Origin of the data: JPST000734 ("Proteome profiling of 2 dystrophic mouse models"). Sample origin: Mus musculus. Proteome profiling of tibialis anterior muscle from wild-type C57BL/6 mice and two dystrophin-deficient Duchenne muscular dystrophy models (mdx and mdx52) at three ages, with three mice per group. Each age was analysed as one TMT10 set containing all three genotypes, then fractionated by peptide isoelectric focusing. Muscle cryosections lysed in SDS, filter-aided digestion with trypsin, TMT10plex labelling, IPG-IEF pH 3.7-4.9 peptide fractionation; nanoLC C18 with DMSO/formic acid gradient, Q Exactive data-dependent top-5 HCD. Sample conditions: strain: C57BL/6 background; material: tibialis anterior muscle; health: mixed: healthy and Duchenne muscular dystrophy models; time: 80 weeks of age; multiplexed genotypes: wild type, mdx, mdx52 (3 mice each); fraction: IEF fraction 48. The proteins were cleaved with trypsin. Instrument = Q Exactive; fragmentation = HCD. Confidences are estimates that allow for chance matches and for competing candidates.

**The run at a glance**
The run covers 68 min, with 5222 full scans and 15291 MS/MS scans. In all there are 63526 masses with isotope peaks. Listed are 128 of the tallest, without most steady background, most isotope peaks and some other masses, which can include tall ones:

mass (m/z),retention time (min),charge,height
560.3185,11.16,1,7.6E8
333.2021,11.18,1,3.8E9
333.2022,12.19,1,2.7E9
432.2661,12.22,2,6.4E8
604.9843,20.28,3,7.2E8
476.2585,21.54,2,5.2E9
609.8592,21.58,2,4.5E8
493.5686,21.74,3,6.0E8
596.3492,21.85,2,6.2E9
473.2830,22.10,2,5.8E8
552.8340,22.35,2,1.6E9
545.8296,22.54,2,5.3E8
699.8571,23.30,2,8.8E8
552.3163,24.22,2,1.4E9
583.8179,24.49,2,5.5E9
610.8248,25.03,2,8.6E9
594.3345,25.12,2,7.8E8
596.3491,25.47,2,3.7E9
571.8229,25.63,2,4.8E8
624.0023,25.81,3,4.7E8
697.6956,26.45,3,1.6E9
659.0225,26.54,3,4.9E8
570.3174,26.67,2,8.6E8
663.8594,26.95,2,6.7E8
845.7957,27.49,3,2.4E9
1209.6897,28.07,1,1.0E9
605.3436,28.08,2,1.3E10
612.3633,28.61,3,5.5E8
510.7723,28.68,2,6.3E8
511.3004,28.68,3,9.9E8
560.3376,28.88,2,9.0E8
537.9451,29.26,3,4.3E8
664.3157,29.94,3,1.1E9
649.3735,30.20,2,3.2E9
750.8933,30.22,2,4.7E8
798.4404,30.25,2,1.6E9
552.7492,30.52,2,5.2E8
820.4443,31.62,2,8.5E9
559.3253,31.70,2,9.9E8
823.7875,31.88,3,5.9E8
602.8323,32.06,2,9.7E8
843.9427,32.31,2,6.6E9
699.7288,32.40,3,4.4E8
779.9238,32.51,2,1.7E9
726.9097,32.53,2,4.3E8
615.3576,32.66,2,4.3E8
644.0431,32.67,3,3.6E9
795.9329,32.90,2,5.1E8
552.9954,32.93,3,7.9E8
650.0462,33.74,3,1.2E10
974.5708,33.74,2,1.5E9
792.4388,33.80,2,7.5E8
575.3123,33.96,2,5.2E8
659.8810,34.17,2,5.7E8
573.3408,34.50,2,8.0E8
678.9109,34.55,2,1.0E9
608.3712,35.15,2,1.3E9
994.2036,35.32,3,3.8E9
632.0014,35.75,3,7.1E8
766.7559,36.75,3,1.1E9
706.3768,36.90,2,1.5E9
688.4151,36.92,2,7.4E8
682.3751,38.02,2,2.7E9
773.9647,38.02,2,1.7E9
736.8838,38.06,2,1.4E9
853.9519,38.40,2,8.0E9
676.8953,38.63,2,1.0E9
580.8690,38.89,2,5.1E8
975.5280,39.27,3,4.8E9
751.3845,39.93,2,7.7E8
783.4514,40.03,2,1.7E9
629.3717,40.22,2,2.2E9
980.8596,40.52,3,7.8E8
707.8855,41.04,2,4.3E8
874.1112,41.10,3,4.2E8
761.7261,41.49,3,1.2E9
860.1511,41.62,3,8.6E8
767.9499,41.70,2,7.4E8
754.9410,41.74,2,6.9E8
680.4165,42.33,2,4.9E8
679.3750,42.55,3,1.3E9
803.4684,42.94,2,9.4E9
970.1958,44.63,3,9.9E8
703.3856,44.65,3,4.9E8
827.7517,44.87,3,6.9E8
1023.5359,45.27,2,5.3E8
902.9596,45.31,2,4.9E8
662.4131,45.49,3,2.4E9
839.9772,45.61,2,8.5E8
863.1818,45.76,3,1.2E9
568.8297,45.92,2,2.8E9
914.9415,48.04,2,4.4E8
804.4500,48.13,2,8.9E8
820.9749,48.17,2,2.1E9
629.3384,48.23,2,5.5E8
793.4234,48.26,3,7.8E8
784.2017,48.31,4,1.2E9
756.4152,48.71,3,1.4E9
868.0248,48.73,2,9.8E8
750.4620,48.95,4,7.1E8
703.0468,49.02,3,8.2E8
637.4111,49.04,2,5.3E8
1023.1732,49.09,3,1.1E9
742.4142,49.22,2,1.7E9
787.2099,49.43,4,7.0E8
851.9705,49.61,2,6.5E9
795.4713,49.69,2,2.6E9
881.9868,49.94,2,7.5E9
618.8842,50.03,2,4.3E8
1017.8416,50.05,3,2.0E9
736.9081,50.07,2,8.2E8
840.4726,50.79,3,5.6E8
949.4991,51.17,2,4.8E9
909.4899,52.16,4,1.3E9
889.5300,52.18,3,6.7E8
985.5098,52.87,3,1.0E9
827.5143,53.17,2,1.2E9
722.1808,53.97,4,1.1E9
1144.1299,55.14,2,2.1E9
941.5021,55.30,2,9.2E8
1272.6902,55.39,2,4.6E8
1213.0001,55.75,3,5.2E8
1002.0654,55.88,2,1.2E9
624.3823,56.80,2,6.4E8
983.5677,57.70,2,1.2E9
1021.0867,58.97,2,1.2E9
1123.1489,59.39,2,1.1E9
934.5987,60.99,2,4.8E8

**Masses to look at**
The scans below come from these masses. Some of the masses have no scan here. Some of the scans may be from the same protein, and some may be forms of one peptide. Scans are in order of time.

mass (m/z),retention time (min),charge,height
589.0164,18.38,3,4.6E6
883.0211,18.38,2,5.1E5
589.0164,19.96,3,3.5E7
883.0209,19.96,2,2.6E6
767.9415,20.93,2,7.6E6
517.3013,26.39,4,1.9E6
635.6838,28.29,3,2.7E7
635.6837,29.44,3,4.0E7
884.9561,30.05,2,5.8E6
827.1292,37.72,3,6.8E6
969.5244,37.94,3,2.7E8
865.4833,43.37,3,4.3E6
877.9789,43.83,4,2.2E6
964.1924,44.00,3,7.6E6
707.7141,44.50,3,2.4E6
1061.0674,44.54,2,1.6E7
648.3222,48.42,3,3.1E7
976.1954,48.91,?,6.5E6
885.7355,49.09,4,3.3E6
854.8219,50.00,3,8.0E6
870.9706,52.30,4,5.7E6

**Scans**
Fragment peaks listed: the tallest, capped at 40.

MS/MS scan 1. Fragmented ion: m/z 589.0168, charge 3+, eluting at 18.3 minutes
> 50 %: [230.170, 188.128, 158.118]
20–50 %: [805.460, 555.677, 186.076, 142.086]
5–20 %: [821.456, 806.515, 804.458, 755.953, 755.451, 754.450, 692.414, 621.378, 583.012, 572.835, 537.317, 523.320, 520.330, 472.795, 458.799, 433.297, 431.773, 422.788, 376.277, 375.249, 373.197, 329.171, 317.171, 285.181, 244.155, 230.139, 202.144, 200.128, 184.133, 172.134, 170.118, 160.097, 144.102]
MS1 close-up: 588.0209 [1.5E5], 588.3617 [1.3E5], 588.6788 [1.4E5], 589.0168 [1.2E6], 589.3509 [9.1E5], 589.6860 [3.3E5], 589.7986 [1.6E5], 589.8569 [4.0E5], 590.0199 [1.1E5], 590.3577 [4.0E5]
Labelled peaks:
376.277	y1 +K[TMT6plex]
433.297	y2 +G
520.330	y3 +S
621.378	y4 +T
692.414	y5 +A
821.456	y6 +E
472.795	b3^2 +[TMT6plex]-K[TMT6plex]K[Succinyl]E
537.317	b4^2 +E
572.835	b5^2 +A
583.012	parent-18^3
230.170	cleaved tag
Candidate: [TMT6plex]-K[TMT6plex]K[Succinyl]EEATSGK[TMT6plex]
Confidence in the match: 0.90

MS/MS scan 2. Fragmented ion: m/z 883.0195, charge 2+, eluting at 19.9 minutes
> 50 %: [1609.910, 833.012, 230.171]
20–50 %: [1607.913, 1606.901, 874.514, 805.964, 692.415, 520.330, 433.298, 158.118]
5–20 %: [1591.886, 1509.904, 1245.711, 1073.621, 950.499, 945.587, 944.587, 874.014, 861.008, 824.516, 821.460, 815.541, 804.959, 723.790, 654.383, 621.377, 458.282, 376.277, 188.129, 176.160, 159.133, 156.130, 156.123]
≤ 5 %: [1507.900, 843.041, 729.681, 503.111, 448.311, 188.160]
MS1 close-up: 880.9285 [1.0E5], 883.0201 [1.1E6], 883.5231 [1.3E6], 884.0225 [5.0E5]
Same neutral mass as scan 1, at another charge, but 2 min later. A modification may sit on another residue here, which would move the fragments between the two sites. Recurring here: scan 1's y1, y2, y3, y4, y5 and y6.
Labelled peaks:
376.277	y1 +K[TMT6plex]
433.298	y2 +G
520.330	y3 +S
621.377	y4 +T
692.415	y5 +A
821.460	y6 +E
950.499	y7 +E
654.383	y8^2 +K[TMT6plex]
458.282	b1 +[TMT6plex]-K[Succinyl]
815.541	b2 +K[TMT6plex]
944.587	b3 +E
1073.621	b4 +E
1245.711	b6 +AT
874.014	parent-18^2
874.514	parent-17^2
230.171	cleaved tag
Candidate: [TMT6plex]-K[Succinyl]K[TMT6plex]EEATSGK[TMT6plex]
Confidence in the match: 0.90

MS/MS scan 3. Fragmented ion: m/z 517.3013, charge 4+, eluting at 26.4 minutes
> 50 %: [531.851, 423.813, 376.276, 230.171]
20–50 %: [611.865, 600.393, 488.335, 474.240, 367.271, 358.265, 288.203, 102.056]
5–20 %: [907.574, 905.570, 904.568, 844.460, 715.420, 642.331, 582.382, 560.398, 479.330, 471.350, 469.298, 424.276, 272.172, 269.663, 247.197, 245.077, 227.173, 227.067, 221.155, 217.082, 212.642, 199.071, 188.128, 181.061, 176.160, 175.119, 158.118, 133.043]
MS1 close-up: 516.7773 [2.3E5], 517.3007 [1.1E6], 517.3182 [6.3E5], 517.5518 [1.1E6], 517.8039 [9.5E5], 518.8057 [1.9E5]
Labelled peaks:
376.276	y1 +K[TMT6plex]
367.271	y2^2 +K[TMT6plex]
423.813	y3^2 +L
488.335	y4^2 +E
531.851	y5^2 +S
611.865	y6^2 +C[Carbamidomethyl]
471.350	b2 +K[TMT6plex]L
600.393	b3 +E
715.420	b4 +D
844.460	b5 +E
358.265	y1-18
479.330	y4-18^2
227.173	b2-18^2
582.382	b3-18
199.071	int SE-18
217.082	int SE
227.067	int ED-18
245.077	int ED
102.056	immonium E
133.043	immonium C(cam)
230.171	cleaved tag
Candidate: K[TMT6plex]LEDEC[Carbamidomethyl]SELK[TMT6plex]K[TMT6plex]
Confidence in the match: 0.98

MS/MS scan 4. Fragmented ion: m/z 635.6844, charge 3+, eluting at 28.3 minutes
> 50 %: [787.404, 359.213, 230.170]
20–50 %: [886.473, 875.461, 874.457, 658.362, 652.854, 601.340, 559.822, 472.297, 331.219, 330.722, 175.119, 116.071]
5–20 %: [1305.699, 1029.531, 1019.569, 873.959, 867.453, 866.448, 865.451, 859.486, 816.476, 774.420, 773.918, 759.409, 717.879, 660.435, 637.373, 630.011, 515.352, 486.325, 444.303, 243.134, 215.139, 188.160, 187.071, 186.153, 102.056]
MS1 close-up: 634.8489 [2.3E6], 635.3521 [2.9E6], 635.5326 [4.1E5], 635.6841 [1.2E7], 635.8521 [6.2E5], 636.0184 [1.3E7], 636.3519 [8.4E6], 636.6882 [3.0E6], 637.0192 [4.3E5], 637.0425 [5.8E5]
Labelled peaks:
175.119	y1 +R
660.435	y3 +QK[TMT6plex]
330.722	y3^2
652.854	y9^2
773.918	y11^2 +LE
359.213	b1 +[TMT6plex]-E
472.297	b2 +L
601.340	b3 +E
515.352	y2-17
331.219	a1
444.303	a2
630.011	parent-17^3
102.056	immonium E
230.170	cleaved tag
774.420	y11^2 M+1
Candidate: [TMT6plex]-ELESELDAEQK[TMT6plex]R
Confidence in the match: 0.90

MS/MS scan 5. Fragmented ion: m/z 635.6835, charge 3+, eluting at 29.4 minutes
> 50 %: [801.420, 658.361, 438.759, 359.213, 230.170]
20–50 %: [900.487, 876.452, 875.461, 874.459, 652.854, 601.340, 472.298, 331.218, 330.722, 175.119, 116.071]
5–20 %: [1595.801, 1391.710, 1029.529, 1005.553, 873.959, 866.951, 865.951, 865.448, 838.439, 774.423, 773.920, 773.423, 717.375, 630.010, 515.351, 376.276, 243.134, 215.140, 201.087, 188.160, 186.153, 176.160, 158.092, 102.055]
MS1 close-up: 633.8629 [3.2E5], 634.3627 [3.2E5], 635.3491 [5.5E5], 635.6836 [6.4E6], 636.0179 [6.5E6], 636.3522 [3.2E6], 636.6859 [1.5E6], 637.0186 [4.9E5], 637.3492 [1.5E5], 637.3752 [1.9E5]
Same precursor as scan 4. Recurring here: that scan's b1, b2, b3, y1, y3^2, y9^2 and y11^2.
Labelled peaks:
175.119	y1 +R
330.722	y3^2 +QK[TMT6plex]
652.854	y9^2
717.375	y10^2 +E
773.920	y11^2 +L
359.213	b1 +[TMT6plex]-E
472.298	b2 +L
601.340	b3 +E
158.092	y1-17
515.351	y2-17
331.218	a1
630.010	parent-17^3
102.055	immonium E
230.170	cleaved tag
774.423	y11^2 M+1
Candidate: [TMT6plex]-ELESELDAEQK[TMT6plex]R
Confidence in the match: 0.90

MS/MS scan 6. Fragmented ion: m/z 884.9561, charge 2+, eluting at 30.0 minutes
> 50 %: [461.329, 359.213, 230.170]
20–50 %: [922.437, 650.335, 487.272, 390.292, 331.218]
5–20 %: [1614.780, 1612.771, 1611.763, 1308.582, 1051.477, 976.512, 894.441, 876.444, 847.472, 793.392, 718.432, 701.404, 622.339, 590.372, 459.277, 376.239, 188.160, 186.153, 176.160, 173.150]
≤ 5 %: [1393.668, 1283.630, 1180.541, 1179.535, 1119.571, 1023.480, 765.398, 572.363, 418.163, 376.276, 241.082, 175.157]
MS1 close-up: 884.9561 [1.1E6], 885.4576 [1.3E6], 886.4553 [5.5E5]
Labelled peaks: -
Candidate: no confident match

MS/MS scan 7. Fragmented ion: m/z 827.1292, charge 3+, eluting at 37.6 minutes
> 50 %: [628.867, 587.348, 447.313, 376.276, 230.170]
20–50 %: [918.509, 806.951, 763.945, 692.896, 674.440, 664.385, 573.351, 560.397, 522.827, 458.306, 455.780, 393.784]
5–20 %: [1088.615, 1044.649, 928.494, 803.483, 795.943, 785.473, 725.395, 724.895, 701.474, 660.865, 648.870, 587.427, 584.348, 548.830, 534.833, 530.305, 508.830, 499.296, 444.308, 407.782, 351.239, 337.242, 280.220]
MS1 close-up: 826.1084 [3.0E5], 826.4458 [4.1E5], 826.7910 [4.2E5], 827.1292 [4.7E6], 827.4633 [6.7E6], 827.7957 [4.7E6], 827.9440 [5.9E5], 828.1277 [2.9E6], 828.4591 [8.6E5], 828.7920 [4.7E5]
Labelled peaks:
376.276	y1 +K[TMT6plex]
447.313	y2 +A
560.397	y3 +I
674.440	y4 +N
803.483	y5 +E
918.509	y6 +D
1088.615	y8 +GL
587.427	b1 +[TMT6plex]-K[TMT6plex]
701.474	b2 +N
351.239	b2^2
407.782	b3^2 +L
458.306	b4^2 +T
1044.649	b5 +E
522.827	b5^2
587.348	b6^2 +E
660.865	b7^2 +M[Oxidation]
724.895	b9^2 +AG
785.473	y5-18
230.170	cleaved tag
725.395	b9^2 M+1
Candidate: [TMT6plex]-K[TMT6plex]NLTEEM[Oxidation]AGLDENIAK[TMT6plex]
Confidence in the match: 0.99

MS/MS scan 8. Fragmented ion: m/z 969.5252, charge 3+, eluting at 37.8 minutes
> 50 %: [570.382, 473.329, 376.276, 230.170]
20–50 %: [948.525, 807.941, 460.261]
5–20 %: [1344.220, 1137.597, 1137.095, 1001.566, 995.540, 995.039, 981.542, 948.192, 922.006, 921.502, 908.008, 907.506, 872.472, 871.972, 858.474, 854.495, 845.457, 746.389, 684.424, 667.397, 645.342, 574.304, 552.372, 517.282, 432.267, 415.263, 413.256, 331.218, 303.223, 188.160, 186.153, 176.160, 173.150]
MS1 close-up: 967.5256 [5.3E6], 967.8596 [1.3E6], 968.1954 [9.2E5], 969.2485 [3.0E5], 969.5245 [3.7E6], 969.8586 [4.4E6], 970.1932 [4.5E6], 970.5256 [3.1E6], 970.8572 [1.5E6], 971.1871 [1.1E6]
Labelled peaks:
376.276	y1 +K[TMT6plex]
473.329	y2 +P
570.382	y3 +P
684.424	y4 +N
331.218	b1 +[TMT6plex]-T
460.261	b2 +E
517.282	b3 +G
574.304	b4 +G
645.342	b5 +A
746.389	b6 +T
845.457	b7 +V
807.941	b12^2
871.972	b13^2 +Q
921.502	b14^2 +V
995.039	b15^2 +F
552.372	y3-18
667.397	y4-17
854.495	y6-64
1001.566	y7-64
303.223	a1
432.267	a2
948.192	parent-64^3
230.170	cleaved tag
872.472	b13^2 M+1
922.006	b14^2 M+1
948.525	parent-64^3 M+1
995.540	b15^2 M+1
Candidate: [TMT6plex]-TEGGATVTVK[TMT6plex]DD[Dehydrated]QVFSM[Oxidation]NPPK[TMT6plex]
Confidence in the match: 0.40
Next best: [TMT6plex]-TEGGATVTVK[TMT6plex]D[Dehydrated]DQVFSM[Oxidation]NPPK[TMT6plex] (0.40)
The fragments leave the site open.

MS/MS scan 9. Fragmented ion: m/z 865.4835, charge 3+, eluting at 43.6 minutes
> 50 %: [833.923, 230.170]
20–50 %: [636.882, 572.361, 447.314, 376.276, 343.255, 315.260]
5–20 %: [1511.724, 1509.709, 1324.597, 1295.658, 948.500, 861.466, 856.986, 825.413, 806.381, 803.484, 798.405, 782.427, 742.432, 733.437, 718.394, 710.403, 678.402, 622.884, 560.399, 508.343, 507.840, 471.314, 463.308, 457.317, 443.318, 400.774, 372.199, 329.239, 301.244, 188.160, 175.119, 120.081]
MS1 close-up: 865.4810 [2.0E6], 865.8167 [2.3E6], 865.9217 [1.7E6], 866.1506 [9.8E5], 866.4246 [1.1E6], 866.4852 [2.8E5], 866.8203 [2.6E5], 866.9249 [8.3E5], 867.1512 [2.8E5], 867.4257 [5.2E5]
Relative to scan 7, this peptide measures about 115.06 Da heavier. The peaks in common include that scan's y1, y2, y3 and y5. Shifted by that mass, divided by the ion's charge: scan 7's b7^2 to 718.394 (b8^2 here), b9^2 to 782.427 (b10^2 here).
Labelled peaks:
376.276	y1 +K[TMT6plex]
447.314	y2 +A
560.399	y3 +I
803.484	y5 +EN
329.239	b1 +[TMT6plex]-V
400.774	b3^2 +K[TMT6plex]N
457.317	b4^2 +L
507.840	b5^2 +T
572.361	b6^2 +E
636.882	b7^2 +E
718.394	b8^2 +M[Dioxidation]
782.427	b10^2 +AG
301.244	a1
230.170	cleaved tag
508.343	b5^2 M+1
Candidate: [TMT6plex]-VK[TMT6plex]NLTEEM[Dioxidation]AGLDENIAK[TMT6plex]
Confidence in the match: 0.90

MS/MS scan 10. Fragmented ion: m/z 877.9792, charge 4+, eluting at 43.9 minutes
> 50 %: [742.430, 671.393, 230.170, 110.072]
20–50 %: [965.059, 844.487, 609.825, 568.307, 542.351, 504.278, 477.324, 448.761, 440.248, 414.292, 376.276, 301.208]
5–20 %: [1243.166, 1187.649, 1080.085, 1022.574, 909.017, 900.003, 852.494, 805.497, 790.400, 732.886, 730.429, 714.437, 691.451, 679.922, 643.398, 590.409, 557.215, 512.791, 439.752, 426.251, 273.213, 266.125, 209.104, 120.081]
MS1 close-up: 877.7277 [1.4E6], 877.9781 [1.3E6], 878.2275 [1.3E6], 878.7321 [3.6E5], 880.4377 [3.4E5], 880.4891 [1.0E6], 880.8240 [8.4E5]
Labelled peaks:
376.276	y1 +K[TMT6plex]
477.324	y2 +T
590.409	y3 +L
691.451	y4 +T
805.497	y5 +N
1187.649	y17^2
301.208	b1 +[TMT6plex]-A
414.292	b2 +L
542.351	b3 +Q
671.393	b4 +E
742.430	b5 +A
440.248	b6^2 +H
504.278	b7^2 +Q
568.307	b8^2 +Q
732.886	b11^2 +TLD
790.400	b12^2 +D
679.922	y8-18^2
844.487	y11-18^2
900.003	y12-18^2
1243.166	y18-17^2
609.825	b9-18^2
273.213	a1
643.398	a4
714.437	a5
209.104	int AH
266.125	int HQ
110.072	immonium H
230.170	cleaved tag
Candidate: [TMT6plex]-ALQEAHQQTLDDLQ[Ammonia-loss]AEEDK[TMT6plex]VNTLTK[TMT6plex]
Confidence in the match: 0.60
Next best: [TMT6plex]-ALQEAHQQTLDDLQAEEDK[TMT6plex]VN[Ammonia-loss]TLTK[TMT6plex] (0.05)
The fragments leave the site open.

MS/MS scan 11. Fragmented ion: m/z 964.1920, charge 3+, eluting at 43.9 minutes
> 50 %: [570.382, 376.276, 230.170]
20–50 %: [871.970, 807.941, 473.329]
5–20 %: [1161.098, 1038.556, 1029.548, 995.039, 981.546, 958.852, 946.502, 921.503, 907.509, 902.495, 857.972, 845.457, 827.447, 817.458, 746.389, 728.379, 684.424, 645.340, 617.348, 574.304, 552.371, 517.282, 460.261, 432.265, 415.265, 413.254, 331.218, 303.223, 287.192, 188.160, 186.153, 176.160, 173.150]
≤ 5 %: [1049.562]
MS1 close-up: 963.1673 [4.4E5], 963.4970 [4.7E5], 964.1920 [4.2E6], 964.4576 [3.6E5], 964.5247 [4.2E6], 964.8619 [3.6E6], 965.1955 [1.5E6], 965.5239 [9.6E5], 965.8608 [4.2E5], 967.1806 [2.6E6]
Labelled peaks:
376.276	y1 +K[TMT6plex]
473.329	y2 +P
570.382	y3 +P
684.424	y4 +N
902.495	y6 +SM
1049.562	y7 +F
331.218	b1 +[TMT6plex]-T
460.261	b2 +E
517.282	b3 +G
574.304	b4 +G
645.340	b5 +A
746.389	b6 +T
845.457	b7 +V
946.502	b8 +T
807.941	b12^2
871.970	b13^2 +Q
921.503	b14^2 +V
995.039	b15^2 +F
1038.556	b16^2 +S
1161.098	b18^2 +MN
552.371	y3-18
728.379	b6-18
827.447	b7-18
1029.548	b16-18^2
303.223	a1
432.265	a2
617.348	a5
817.458	a7
230.170	cleaved tag
Candidate: [TMT6plex]-TEGGATVTVK[TMT6plex]DD[Dehydrated]QVFSMNPPK[TMT6plex]
Confidence in the match: 0.45
Next best: [TMT6plex]-TEGGATVTVK[TMT6plex]D[Dehydrated]DQVFSMNPPK[TMT6plex] (0.45)
The fragments leave the site open.

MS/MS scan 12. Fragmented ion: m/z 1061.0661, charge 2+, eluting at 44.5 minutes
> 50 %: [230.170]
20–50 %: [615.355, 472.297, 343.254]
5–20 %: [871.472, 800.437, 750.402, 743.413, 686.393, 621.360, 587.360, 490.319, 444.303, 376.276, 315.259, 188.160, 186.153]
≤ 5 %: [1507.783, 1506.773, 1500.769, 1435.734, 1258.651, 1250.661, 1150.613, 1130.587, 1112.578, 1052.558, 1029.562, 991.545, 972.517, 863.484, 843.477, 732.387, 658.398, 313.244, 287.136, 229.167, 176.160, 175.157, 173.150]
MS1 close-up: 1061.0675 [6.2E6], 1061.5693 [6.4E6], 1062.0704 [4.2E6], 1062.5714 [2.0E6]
Labelled peaks:
376.276	y1 +K[TMT6plex]
490.319	y2 +N
621.360	y3 +M
750.402	y4 +E
863.484	y5 +I
991.545	y6 +Q
1250.661	y9 +TSA
1435.734	y12 +GGA
1506.773	y13 +A
343.254	b1 +[TMT6plex]-L
472.297	b2 +E
615.355	b3 +E[Methyl]
686.393	b4 +A
743.413	b5 +G
800.437	b6 +G
871.472	b7 +A
972.517	b8 +T
1130.587	b10 +SA
1258.651	b11 +Q
1500.769	b13 +IE
732.387	y4-18
1112.578	b10-18
315.259	a1
444.303	a2
587.360	a3
658.398	a4
843.477	a7
1052.558	parent-17^2
287.136	int SAQ
230.170	cleaved tag
1507.783	y13 M+1
Candidate: [TMT6plex]-LEE[Methyl]AGGATSAQIEMNK[TMT6plex]
Confidence in the match: 0.90

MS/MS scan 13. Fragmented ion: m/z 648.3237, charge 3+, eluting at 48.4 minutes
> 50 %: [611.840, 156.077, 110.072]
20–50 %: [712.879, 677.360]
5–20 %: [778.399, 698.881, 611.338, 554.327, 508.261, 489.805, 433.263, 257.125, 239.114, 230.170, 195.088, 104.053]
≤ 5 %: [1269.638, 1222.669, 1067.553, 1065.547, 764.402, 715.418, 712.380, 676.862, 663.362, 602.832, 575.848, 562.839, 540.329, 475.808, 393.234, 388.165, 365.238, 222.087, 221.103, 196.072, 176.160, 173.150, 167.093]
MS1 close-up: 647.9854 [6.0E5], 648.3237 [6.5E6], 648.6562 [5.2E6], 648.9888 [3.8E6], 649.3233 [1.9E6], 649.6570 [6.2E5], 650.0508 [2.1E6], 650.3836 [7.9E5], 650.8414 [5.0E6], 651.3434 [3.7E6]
Labelled peaks:
156.077	y1 +H
257.125	y2 +T
388.165	y3 +M
393.234	b1 +[TMT6plex]-Y
508.261	b2 +D
433.263	b3^2 +K[TMT6plex]
489.805	b4^2 +I
554.327	b5^2 +E
1222.669	b6 +D
611.840	b6^2
677.360	b7^2 +M
712.879	b8^2 +A
778.399	b9^2 +M
239.114	y2-18
602.832	b6-18^2
365.238	a1
715.418	int DK[TMT6plex]IE
104.053	immonium M
110.072	immonium H
230.170	cleaved tag
Candidate: [TMT6plex]-YDK[TMT6plex]IEDMAMMTH
Confidence in the match: 0.99

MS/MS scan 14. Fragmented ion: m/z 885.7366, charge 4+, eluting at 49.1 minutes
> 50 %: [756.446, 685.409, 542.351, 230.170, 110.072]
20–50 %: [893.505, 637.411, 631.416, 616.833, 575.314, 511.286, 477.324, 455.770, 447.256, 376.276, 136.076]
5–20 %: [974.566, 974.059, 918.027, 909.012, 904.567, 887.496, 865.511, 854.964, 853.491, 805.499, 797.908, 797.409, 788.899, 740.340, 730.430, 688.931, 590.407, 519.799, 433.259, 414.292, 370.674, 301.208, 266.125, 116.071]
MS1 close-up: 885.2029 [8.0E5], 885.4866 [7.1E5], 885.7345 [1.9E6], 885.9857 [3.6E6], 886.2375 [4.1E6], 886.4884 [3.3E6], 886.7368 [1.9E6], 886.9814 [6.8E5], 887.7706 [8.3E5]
Labelled peaks:
376.276	y1 +K[TMT6plex]
477.324	y2 +T
590.407	y3 +L
805.499	y5 +NT
904.567	y6 +V
631.416	y7^2 +K[TMT6plex]
688.931	y8^2 +D
853.491	y11^2 +AEE
974.059	y13^2 +LQ
301.208	b1 +[TMT6plex]-A
414.292	b2 +L
542.351	b3 +Q
685.409	b4 +E[Methyl]
756.446	b5 +A
893.505	b6 +H
447.256	b6^2
511.286	b7^2 +Q
575.314	b8^2 +Q
797.409	b12^2
909.012	y12-17^2
616.833	b9-18^2
788.899	b12-17^2
865.511	a6
266.125	int HQ
110.072	immonium H
230.170	cleaved tag
797.908	b12^2 M+1
974.566	y13^2 M+1
Candidate: [TMT6plex]-ALQE[Methyl]AHQQTLDDLQAEEDK[TMT6plex]VNTLTK[TMT6plex]
Confidence in the match: 0.90

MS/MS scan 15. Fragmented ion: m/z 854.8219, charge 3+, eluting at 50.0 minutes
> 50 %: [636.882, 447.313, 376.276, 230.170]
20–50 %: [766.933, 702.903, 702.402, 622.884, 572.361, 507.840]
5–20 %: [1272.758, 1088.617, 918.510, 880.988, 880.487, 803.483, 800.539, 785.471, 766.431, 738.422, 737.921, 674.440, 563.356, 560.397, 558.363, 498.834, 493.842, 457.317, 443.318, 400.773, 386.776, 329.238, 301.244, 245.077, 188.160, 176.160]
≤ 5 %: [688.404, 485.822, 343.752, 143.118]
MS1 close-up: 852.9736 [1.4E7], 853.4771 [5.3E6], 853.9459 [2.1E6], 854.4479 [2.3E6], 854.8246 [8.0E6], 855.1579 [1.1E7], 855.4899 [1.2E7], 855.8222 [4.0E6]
Compared with scan 9, this peptide measures about 31.98 Da lighter. The peaks in common include scan 9's b4^2, b5^2, b6^2, b7^2, y1, y2, y3 and y5. Shifted by that mass, divided by the ion's charge: scan 9's b8^2 to 702.402, b10^2 to 766.431.
Labelled peaks:
376.276	y1 +K[TMT6plex]
447.313	y2 +A
560.397	y3 +I
674.440	y4 +N
803.483	y5 +E
918.510	y6 +D
1088.617	y8 +GL
329.238	b1 +[TMT6plex]-V
343.752	b2^2 +K[TMT6plex]
800.539	b3 +N
400.773	b3^2
457.317	b4^2 +L
507.840	b5^2 +T
572.361	b6^2 +E
1272.758	b7 +E
636.882	b7^2
702.402	b8^2 +M
737.921	b9^2 +A
766.431	b10^2 +G
880.487	b12^2 +LD
785.471	y5-18
498.834	b5-18^2
563.356	b6-18^2
301.244	a1
245.077	int DE
230.170	cleaved tag
702.903	b8^2 M+1
738.422	b9^2 M+1
766.933	b10^2 M+1
880.988	b12^2 M+1
Candidate: [TMT6plex]-VK[TMT6plex]NLTEEMAGLDENIAK[TMT6plex]
Confidence in the match: 0.99

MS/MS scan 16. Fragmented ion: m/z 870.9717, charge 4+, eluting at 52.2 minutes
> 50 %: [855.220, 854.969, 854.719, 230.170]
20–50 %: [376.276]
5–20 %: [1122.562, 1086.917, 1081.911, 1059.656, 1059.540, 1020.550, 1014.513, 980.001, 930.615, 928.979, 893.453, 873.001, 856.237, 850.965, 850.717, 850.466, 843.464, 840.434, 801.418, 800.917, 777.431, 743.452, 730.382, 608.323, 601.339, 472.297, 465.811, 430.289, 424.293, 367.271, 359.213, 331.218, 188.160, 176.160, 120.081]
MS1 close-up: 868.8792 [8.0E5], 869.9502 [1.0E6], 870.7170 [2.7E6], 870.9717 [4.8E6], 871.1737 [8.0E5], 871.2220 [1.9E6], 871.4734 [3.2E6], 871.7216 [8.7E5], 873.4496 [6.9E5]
Labelled peaks:
376.276	y1 +K[TMT6plex]
367.271	y2^2 +K[TMT6plex]
424.293	y3^2 +N
359.213	b1 +[TMT6plex]-E
472.297	b2 +L
601.339	b3 +E
730.382	b4 +E
843.464	b5 +I
1059.540	b7 +SE
608.323	b8^2 +R
331.218	a1
230.170	cleaved tag
Candidate: [TMT6plex]-ELEEISERLEEASGATSAQIEMNK[TMT6plex]K[TMT6plex] isolated at M+1
Confidence in the match: 0.90

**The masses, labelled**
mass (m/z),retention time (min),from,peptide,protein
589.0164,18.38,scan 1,[TMT6plex]-K[TMT6plex]K[Succinyl]EEATSGK[TMT6plex],Myh4 (or a close relative)
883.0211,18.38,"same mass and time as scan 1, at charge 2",[TMT6plex]-K[TMT6plex]K[Succinyl]EEATSGK[TMT6plex],Myh4 (or a close relative)
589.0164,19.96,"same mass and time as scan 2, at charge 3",[TMT6plex]-K[Succinyl]K[TMT6plex]EEATSGK[TMT6plex],Myh4 (or a close relative)
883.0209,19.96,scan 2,[TMT6plex]-K[Succinyl]K[TMT6plex]EEATSGK[TMT6plex],Myh4 (or a close relative)
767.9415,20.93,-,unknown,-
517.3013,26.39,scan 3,K[TMT6plex]LEDEC[Carbamidomethyl]SELK[TMT6plex]K[TMT6plex],Myh4 (or a close relative)
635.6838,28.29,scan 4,[TMT6plex]-ELESELDAEQK[TMT6plex]R,a variant or close relative of Myh4
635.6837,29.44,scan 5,[TMT6plex]-ELESELDAEQK[TMT6plex]R,a variant or close relative of Myh4
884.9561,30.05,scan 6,unknown,-
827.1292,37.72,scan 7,[TMT6plex]-K[TMT6plex]NLTEEM[Oxidation]AGLDENIAK[TMT6plex],Myh4 (or a close relative)
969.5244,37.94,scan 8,[TMT6plex]-TEGGATVTVK[TMT6plex]DD[Dehydrated]QVFSM[Oxidation]NPPK[TMT6plex] (site uncertain),Myh4
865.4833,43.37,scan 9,[TMT6plex]-VK[TMT6plex]NLTEEM[Dioxidation]AGLDENIAK[TMT6plex],Myh4 (or a close relative)
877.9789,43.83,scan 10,[TMT6plex]-ALQEAHQQTLDDLQ[Ammonia-loss]AEEDK[TMT6plex]VNTLTK[TMT6plex] (uncertain),"Myh4 (or a close relative), if the peptide is right"
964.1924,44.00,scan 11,[TMT6plex]-TEGGATVTVK[TMT6plex]DD[Dehydrated]QVFSMNPPK[TMT6plex] (site uncertain),Myh4
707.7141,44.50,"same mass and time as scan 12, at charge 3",[TMT6plex]-LEE[Methyl]AGGATSAQIEMNK[TMT6plex],Myh4 (or a close relative)
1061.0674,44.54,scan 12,[TMT6plex]-LEE[Methyl]AGGATSAQIEMNK[TMT6plex],Myh4 (or a close relative)
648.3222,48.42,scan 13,[TMT6plex]-YDK[TMT6plex]IEDMAMMTH,Myh4 (or a close relative)
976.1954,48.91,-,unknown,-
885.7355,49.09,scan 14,[TMT6plex]-ALQE[Methyl]AHQQTLDDLQAEEDK[TMT6plex]VNTLTK[TMT6plex],Myh4 (or a close relative)
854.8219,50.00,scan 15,[TMT6plex]-VK[TMT6plex]NLTEEMAGLDENIAK[TMT6plex],Myh4 (or a close relative)
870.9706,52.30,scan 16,[TMT6plex]-ELEEISERLEEASGATSAQIEMNK[TMT6plex]K[TMT6plex] isolated at M+1,a variant or close relative of Myh4

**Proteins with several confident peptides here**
- Scans 1, 2, 3, 4, 5, 7, 8, 9, 11, 12, 13, 14, 15 and 16: 10 peptides of Myosin-4 (Myh4, Q5SX39) or of its close relatives. Scan 10 may belong here too.